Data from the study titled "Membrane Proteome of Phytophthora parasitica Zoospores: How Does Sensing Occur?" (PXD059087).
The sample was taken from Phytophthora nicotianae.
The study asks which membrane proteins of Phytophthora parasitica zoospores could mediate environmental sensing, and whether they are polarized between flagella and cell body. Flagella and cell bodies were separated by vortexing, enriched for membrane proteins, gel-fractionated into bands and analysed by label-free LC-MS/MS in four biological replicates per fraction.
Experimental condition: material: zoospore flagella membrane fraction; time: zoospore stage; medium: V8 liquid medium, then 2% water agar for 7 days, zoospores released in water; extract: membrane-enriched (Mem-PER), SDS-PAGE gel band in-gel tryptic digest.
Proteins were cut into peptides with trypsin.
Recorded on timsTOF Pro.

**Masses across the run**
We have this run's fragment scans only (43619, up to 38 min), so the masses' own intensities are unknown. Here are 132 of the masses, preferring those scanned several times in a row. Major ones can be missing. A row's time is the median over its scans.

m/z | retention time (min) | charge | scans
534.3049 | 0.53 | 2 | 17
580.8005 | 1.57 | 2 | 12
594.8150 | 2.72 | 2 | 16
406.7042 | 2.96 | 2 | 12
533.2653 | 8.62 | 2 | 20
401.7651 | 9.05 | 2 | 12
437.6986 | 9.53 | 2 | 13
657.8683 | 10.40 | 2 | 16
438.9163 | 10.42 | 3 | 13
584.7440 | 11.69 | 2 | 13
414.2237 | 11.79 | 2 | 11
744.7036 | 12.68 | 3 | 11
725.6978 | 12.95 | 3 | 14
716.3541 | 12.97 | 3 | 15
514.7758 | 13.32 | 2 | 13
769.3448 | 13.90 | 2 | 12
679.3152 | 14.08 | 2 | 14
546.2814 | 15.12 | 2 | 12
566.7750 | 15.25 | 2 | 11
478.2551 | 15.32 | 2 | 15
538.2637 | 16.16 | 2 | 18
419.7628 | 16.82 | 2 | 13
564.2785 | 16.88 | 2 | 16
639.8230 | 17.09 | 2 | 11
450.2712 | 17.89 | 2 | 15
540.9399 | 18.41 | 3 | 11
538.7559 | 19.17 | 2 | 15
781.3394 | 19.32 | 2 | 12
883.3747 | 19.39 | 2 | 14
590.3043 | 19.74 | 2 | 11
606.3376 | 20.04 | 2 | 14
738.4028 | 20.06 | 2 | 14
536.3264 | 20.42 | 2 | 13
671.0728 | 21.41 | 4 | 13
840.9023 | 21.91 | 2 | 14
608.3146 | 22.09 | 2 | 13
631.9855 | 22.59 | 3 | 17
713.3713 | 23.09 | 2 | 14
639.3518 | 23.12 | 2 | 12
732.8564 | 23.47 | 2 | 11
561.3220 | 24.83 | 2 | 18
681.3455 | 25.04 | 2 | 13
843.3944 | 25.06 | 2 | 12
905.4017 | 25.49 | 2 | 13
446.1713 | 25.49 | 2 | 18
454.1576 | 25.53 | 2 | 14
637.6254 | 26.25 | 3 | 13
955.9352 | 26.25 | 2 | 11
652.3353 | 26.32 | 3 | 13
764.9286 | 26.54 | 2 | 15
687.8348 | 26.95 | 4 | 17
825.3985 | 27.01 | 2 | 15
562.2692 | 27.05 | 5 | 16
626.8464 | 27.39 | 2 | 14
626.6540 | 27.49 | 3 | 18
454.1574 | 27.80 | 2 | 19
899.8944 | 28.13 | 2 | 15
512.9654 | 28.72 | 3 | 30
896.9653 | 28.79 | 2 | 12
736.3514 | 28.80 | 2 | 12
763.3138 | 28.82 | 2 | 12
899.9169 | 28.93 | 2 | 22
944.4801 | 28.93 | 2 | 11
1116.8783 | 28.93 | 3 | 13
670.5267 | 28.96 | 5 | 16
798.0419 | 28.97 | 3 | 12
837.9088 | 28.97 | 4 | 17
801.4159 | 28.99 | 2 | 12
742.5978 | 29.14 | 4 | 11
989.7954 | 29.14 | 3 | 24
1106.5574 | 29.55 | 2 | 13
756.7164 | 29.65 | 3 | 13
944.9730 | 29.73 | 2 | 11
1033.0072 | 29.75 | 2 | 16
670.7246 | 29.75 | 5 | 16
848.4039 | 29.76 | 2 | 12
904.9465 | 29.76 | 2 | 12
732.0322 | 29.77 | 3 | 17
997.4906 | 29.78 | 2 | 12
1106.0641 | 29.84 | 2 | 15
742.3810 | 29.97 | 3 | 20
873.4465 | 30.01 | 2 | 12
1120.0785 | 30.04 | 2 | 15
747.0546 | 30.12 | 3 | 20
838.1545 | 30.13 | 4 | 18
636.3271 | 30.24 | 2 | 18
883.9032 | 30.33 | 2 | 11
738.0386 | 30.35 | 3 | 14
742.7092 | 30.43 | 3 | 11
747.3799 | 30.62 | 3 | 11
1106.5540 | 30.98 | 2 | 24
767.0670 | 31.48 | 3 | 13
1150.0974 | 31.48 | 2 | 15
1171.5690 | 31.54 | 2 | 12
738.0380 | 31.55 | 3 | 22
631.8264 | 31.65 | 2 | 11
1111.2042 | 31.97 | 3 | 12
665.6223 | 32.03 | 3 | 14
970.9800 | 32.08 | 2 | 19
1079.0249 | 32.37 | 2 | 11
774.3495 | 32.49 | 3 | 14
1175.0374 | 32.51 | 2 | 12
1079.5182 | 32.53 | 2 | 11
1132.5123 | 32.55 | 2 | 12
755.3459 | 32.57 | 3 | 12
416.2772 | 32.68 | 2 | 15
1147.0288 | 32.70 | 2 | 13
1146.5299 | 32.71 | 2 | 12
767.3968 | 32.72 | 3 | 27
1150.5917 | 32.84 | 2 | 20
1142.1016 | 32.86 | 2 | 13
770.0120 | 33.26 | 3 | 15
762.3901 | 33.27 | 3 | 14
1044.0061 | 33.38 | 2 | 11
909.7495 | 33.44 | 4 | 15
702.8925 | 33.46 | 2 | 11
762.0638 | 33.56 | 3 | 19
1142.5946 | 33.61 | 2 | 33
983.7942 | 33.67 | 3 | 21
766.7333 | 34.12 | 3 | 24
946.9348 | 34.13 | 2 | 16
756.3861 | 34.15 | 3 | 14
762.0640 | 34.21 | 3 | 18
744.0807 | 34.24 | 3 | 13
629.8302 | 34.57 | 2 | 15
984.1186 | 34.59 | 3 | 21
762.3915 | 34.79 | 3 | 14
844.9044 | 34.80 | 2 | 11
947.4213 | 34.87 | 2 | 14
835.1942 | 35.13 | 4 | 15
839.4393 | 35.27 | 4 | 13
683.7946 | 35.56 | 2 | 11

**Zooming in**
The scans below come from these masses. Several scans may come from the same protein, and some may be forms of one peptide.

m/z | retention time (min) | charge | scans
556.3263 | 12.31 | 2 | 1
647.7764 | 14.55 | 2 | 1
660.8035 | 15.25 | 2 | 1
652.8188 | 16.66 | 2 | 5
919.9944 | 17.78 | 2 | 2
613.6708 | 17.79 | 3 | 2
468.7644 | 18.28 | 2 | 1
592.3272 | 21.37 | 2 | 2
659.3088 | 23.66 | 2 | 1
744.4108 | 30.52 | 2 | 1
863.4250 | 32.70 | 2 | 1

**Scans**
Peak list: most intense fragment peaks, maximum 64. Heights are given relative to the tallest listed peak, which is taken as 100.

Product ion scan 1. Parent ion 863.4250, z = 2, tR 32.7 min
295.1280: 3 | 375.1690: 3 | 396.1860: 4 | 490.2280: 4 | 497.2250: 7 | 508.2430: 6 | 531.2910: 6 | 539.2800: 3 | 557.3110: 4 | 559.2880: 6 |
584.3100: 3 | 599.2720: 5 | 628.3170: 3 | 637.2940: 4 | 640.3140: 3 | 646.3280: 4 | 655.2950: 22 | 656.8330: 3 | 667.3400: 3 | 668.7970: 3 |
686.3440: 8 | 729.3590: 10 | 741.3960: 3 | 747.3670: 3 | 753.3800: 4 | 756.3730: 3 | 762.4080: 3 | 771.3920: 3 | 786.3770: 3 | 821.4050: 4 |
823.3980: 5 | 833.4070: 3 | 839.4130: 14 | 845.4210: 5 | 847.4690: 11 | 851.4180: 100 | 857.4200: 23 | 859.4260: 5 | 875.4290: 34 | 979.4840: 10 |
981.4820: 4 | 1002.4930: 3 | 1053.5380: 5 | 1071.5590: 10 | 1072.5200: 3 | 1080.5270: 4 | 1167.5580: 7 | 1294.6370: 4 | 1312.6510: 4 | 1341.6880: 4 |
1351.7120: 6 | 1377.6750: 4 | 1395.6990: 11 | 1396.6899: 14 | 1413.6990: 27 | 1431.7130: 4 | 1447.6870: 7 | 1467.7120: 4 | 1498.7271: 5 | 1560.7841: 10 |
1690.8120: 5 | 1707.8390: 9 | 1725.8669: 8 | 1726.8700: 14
Top hit: WTSIASTQPVGTTTFE - 99%
From: Glucose-6-phosphate 1-epimerase (AM588_10007582, A0A0W8DDR4)
Fragment assignments: 295.1280 is y2+; 375.1690 is b3+; 497.2250 is y4+; 531.2910 is a5+; 559.2880 is b5+; 628.3170 is b6-H2O+; 637.2940 is y6-H2O+; 646.3280 is b6+; 655.2950 is y6+; 729.3590 is b7-H2O+; 747.3670 is b7+; 833.4070 is y8-H2O+; 851.4180 is y8+; 857.4200 is b8-H2O+; 875.4290 is b8+; 979.4840 is y9+; 1053.5380 is b10-H2O+; 1071.5590 is b10+; 1080.5270 is y10+; 1167.5580 is y11+; 1312.6510 is b13-H2O+; 1413.6990 is b14-H2O+; 1431.7130 is b14+; 1560.7841 is b15-H2O+

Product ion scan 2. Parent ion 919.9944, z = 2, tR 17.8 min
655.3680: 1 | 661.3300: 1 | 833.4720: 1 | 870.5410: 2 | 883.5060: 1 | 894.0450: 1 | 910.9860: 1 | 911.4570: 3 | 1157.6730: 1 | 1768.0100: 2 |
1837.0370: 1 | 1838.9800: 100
Top hit: TVTNVAHQTIIAGAESAR - 60%; another sequence or form - 40%
From: Copine-4 (AM587_10010937, A0A0W8CIM0), if the peptide is right
Fragment assignments: 661.3300 is y7+; 910.9860 is precursor-H2O++; 1838.9800 is precursor+

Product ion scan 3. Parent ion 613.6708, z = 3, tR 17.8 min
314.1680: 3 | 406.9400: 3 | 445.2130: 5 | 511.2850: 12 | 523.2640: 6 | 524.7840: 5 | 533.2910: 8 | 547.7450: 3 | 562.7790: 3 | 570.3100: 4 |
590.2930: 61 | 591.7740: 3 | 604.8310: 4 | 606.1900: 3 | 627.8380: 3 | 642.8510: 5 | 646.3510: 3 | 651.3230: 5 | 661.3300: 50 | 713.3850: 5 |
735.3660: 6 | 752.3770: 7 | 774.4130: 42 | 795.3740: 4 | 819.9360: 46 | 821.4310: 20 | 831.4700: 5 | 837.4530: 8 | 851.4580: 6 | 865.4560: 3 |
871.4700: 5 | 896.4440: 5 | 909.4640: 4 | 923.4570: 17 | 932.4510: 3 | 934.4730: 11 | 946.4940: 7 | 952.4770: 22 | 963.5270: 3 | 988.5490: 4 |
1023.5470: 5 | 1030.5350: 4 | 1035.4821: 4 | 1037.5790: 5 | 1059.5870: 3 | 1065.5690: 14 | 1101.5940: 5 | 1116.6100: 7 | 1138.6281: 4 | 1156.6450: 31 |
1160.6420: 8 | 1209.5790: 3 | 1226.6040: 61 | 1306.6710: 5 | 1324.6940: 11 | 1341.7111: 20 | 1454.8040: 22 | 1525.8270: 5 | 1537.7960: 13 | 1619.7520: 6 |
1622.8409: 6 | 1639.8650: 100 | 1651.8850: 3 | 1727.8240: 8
Top hit: TVTNVAHQTIIAGAESAR - 90%
From: Copine-4 (AM587_10010937, A0A0W8CIM0)
Fragment assignments: 445.2130 is y4-NH3+; 524.7840 is b10-NH3++; 533.2910 is b10++; 590.2930 is y6+; 661.3300 is y7+; 774.4130 is y8+; 819.9360 is y16++; 934.4730 is b9-H2O+; 952.4770 is b9+; 988.5490 is y10+; 1037.5790 is a10+; 1065.5690 is b10+; 1116.6100 is y11+; 1160.6420 is b11-H2O+; 1324.6940 is y13+; 1537.7960 is y15+
Probable co-eluting peptide: VVDALGQPIDGKGQINSK/3 at m/z 613.67, with 646.3510 is y6+; 831.4700 is y8+; 946.4940 is y9+; 1059.5870 is y10+; 1156.6450 is y11+; 1341.7111 is y13+; 1454.8040 is y14+

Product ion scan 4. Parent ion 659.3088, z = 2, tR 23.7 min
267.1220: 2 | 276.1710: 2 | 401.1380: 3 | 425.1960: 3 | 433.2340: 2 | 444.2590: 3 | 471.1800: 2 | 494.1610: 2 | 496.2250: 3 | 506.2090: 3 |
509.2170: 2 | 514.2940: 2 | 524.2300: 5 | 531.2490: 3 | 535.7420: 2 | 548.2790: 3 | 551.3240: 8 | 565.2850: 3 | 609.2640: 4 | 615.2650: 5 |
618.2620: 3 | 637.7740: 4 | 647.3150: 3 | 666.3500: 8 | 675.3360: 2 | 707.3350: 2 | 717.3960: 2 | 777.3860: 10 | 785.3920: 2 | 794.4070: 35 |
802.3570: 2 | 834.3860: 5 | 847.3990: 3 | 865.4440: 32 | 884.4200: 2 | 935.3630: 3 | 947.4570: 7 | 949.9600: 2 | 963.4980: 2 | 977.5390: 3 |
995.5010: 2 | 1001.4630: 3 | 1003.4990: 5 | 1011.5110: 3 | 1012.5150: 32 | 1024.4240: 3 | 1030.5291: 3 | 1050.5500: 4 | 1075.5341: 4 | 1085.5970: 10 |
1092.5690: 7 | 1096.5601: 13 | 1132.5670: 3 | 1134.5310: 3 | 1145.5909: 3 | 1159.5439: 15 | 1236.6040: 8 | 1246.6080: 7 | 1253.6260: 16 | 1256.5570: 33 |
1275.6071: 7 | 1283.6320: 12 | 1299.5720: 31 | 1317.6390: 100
Top hit: ASM[Oxidation]FAQDSGIFK - 99%
From: Glucose-6-phosphate 1-epimerase (AM588_10007582, A0A0W8DDR4)
Fragment assignments: 276.1710 is y2-H2O+; 506.2090 is b5-H2O+; 551.3240 is y5+; 666.3500 is y6+; 777.3860 is y7-NH3+; 794.4070 is y7+; 865.4440 is y8+; 995.5010 is y9-NH3+; 1012.5150 is y9+; 1024.4240 is b10+; 1159.5439 is y10+

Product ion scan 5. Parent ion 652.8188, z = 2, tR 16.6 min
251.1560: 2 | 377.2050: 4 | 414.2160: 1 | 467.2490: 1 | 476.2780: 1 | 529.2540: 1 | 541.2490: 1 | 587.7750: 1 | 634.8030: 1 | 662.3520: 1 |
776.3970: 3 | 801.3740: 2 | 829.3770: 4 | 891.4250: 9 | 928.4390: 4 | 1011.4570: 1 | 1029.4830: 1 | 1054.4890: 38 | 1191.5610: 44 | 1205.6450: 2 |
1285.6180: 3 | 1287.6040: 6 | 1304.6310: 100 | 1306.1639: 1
Top hit: IHYDNWVTEK - 99%
From: Glucose-6-phosphate 1-epimerase (AM588_10007582, A0A0W8DDR4)
Fragment assignments: 377.2050 is y3+; 414.2160 is b3+; 476.2780 is y4+; 662.3520 is y5+; 776.3970 is y6+; 891.4250 is y7+; 928.4390 is b7+; 1029.4830 is b8+; 1054.4890 is y8+; 1304.6310 is precursor+

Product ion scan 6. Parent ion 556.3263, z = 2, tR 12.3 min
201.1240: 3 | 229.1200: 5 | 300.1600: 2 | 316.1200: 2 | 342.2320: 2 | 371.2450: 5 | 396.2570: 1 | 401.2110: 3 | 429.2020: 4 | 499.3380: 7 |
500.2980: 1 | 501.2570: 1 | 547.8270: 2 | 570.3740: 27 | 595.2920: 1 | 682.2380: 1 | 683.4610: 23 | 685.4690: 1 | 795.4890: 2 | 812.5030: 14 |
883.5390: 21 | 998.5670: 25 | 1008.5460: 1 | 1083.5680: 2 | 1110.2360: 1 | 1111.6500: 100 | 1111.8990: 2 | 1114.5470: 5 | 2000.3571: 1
Top hit: IDAEIAKPVR - 99%
From: Uncharacterized protein (L917_17043, W2KEU9)
Fragment assignments: 201.1240 is a2+; 229.1200 is b2+; 300.1600 is b3+; 342.2320 is y6++; 371.2450 is y3+; 429.2020 is b4+; 499.3380 is y4+; 570.3740 is y5+; 683.4610 is y6+; 795.4890 is y7-NH3+; 812.5030 is y7+; 883.5390 is y8+; 998.5670 is y9+; 1111.6500 is precursor+

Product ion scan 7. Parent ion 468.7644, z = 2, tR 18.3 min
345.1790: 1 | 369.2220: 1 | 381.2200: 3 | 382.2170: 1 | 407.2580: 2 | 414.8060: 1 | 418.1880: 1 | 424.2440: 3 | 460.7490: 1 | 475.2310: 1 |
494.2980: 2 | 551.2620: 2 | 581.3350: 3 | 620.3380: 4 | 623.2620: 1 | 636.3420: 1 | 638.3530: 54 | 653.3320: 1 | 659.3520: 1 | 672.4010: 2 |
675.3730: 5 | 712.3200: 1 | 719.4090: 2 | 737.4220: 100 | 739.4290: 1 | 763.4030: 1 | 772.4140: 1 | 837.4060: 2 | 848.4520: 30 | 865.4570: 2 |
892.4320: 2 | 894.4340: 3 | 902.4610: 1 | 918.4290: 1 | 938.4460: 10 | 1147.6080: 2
Top hit: AQVGSLSFK - 99%
From: Uncharacterized protein (L917_17043, W2KEU9)
Fragment assignments: 345.1790 is internal GSLS; 381.2200 is y3+; 424.2440 is y8-H2O++; 494.2980 is y4+; 581.3350 is y5+; 620.3380 is y6-H2O+; 638.3530 is y6+; 719.4090 is y7-H2O+; 737.4220 is y7+; 772.4140 is b8-H2O+; 848.4520 is y8-NH3+

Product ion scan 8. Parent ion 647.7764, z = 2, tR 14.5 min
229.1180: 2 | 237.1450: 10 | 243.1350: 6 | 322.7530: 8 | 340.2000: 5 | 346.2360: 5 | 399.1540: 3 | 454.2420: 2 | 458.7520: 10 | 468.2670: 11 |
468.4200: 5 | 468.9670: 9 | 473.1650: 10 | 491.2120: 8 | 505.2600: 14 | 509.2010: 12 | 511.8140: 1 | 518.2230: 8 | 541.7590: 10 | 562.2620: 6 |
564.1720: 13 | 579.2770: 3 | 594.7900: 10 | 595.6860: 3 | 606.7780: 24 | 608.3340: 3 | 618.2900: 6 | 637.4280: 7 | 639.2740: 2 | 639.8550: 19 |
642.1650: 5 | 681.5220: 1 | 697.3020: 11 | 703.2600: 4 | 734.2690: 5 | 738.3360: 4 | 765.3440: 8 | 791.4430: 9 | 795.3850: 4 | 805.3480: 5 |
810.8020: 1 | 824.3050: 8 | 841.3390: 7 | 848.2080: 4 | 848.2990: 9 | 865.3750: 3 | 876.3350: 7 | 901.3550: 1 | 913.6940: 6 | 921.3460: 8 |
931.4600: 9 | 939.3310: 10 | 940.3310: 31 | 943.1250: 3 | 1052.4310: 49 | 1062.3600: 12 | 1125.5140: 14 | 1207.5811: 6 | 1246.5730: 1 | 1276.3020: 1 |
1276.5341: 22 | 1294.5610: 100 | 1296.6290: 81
Top hit: ELLDM[Oxidation]DADGDGK - 90%
From: Copine-4 (AM587_10010937, A0A0W8CIM0)
Fragment assignments: 243.1350 is b2+; 491.2120 is y5+; 618.2900 is b5+; 639.2740 is precursor-NH3++; 824.3050 is y8+; 901.3550 is b8-H2O+; 939.3310 is y9+; 1052.4310 is y10+; 1294.5610 is precursor+

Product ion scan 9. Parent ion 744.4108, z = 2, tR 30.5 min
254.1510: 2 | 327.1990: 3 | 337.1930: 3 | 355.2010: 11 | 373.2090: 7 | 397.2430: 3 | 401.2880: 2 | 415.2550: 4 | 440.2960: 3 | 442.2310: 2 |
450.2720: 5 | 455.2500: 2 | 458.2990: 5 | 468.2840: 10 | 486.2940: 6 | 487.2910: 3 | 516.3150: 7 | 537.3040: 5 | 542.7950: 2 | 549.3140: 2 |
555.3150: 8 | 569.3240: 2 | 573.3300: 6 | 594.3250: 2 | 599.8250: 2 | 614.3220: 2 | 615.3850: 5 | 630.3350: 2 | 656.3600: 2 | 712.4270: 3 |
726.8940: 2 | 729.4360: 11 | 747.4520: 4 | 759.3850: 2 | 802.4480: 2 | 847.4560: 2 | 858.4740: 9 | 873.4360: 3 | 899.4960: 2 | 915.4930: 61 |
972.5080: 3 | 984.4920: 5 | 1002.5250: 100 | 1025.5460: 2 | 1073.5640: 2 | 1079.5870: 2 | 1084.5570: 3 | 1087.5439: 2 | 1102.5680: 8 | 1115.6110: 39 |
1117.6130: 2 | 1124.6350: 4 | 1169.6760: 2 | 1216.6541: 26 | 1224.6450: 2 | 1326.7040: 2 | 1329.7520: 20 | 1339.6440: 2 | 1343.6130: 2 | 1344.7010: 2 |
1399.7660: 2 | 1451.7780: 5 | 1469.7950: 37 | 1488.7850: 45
Top hit: ASLTLSGENVDIIR - 99%
From: Uncharacterized protein (L917_17043, W2KEU9)
Fragment assignments: 254.1510 is b3-H2O+; 355.2010 is b4-H2O+; 373.2090 is b4+; 401.2880 is y3+; 415.2550 is internal SLTL; 442.2310 is internal NVDI; 458.2990 is a5+; 468.2840 is b5-H2O+; 486.2940 is b5+; 516.3150 is y4+; 555.3150 is b6-H2O+; 573.3300 is b6+; 599.8250 is y11-H2O++; 615.3850 is y5+; 656.3600 is y12-H2O++; 729.4360 is y6+; 759.3850 is b8+; 858.4740 is y7+; 873.4360 is b9+; 915.4930 is y8+; 972.5080 is b10+; 1002.5250 is y9+; 1087.5439 is b11+; 1115.6110 is y10+; 1216.6541 is y11+; 1329.7520 is y12+; 1399.7660 is y13-NH3+

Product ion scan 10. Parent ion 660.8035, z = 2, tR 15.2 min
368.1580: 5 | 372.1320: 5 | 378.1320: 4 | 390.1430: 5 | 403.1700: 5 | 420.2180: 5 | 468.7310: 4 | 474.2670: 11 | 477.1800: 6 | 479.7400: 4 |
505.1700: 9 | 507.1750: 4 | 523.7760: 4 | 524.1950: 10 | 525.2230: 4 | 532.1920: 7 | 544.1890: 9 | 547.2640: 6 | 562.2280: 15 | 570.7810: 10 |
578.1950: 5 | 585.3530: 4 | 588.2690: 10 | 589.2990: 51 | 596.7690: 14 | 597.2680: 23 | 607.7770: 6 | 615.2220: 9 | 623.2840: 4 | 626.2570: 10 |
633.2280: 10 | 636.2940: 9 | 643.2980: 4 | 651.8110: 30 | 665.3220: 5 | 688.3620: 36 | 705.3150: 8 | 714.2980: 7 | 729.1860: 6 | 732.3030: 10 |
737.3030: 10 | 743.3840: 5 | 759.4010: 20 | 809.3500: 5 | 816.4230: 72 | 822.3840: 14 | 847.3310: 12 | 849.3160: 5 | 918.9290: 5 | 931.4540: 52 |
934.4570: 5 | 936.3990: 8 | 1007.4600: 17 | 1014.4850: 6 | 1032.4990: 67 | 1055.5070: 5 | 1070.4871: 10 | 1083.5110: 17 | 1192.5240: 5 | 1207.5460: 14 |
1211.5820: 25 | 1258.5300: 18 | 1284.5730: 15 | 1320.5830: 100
Top hit: AGC[Carbamidomethyl]TDGAVDALDR - 99%
From: Glucose-6-phosphate 1-epimerase (AM588_10007582, A0A0W8DDR4)
Fragment assignments: 372.1320 is b4-H2O+; 390.1430 is b4+; 474.2670 is y4+; 477.1800 is a5+; 505.1700 is b5+; 544.1890 is b6-H2O+; 589.2990 is y5+; 596.7690 is y11++; 615.2220 is b7-H2O+; 633.2280 is b7+; 688.3620 is y6+; 714.2980 is b8-H2O+; 732.3030 is b8+; 759.4010 is y7+; 816.4230 is y8+; 847.3310 is b9+; 931.4540 is y9+; 1014.4850 is y10-H2O+; 1032.4990 is y10+; 1192.5240 is y11+; 1320.5830 is precursor+

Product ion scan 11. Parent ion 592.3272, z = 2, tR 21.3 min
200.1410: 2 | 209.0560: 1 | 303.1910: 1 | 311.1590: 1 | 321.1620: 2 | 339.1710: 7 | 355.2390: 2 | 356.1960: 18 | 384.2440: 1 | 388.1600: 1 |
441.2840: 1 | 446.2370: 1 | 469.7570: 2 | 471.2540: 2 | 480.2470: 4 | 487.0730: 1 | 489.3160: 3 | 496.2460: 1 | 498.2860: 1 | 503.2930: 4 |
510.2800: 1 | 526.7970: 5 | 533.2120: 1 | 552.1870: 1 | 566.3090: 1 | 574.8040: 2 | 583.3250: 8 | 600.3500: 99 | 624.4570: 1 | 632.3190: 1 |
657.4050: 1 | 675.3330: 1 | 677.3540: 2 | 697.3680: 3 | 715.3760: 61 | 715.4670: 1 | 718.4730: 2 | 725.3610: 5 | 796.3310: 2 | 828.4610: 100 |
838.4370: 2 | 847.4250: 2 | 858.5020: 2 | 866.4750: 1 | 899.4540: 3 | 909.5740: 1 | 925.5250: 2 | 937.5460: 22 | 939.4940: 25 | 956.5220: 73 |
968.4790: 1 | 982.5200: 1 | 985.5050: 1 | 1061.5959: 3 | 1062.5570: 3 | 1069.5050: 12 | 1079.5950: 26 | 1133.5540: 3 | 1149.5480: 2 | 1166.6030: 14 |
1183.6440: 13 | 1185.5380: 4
Top hit: not identified

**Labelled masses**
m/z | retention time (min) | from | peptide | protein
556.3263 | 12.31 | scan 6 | IDAEIAKPVR | Uncharacterized protein (W2KEU9)
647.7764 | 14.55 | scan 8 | ELLDM[Oxidation]DADGDGK | Copine-4 (A0A0W8CIM0)
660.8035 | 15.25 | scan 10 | AGC[Carbamidomethyl]TDGAVDALDR | Glucose-6-phosphate 1-epimerase (A0A0W8DDR4)
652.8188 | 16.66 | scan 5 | IHYDNWVTEK | Glucose-6-phosphate 1-epimerase (A0A0W8DDR4)
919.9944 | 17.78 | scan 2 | TVTNVAHQTIIAGAESAR (uncertain) | Copine-4 (A0A0W8CIM0), if the peptide is right
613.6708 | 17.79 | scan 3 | TVTNVAHQTIIAGAESAR | Copine-4 (A0A0W8CIM0)
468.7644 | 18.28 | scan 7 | AQVGSLSFK | Uncharacterized protein (W2KEU9)
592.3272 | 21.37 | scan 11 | no label | -
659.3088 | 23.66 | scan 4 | ASM[Oxidation]FAQDSGIFK | Glucose-6-phosphate 1-epimerase (A0A0W8DDR4)
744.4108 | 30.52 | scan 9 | ASLTLSGENVDIIR | Uncharacterized protein (W2KEU9)
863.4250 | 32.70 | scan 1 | WTSIASTQPVGTTTFE | Glucose-6-phosphate 1-epimerase (A0A0W8DDR4)

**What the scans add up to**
- Scans 1, 4, 5 and 10: 4 peptides of Glucose-6-phosphate 1-epimerase (AM588_10007582, A0A0W8DDR4). These scans cover residues 99-110, 194-203, 232-244 and 281-296 of its 750 residues.
- Scans 3 and 8: 2 peptides of Copine-4 (AM587_10010937, A0A0W8CIM0). These scans cover residues 811-828 and 1075-1086 of its 1148 residues. Scan 2 may belong here too.
- Scans 6, 7 and 9: 3 peptides of Uncharacterized protein (L917_17043, W2KEU9). These scans cover residues 2201-2223 and 2273-2282 of its 2668 residues.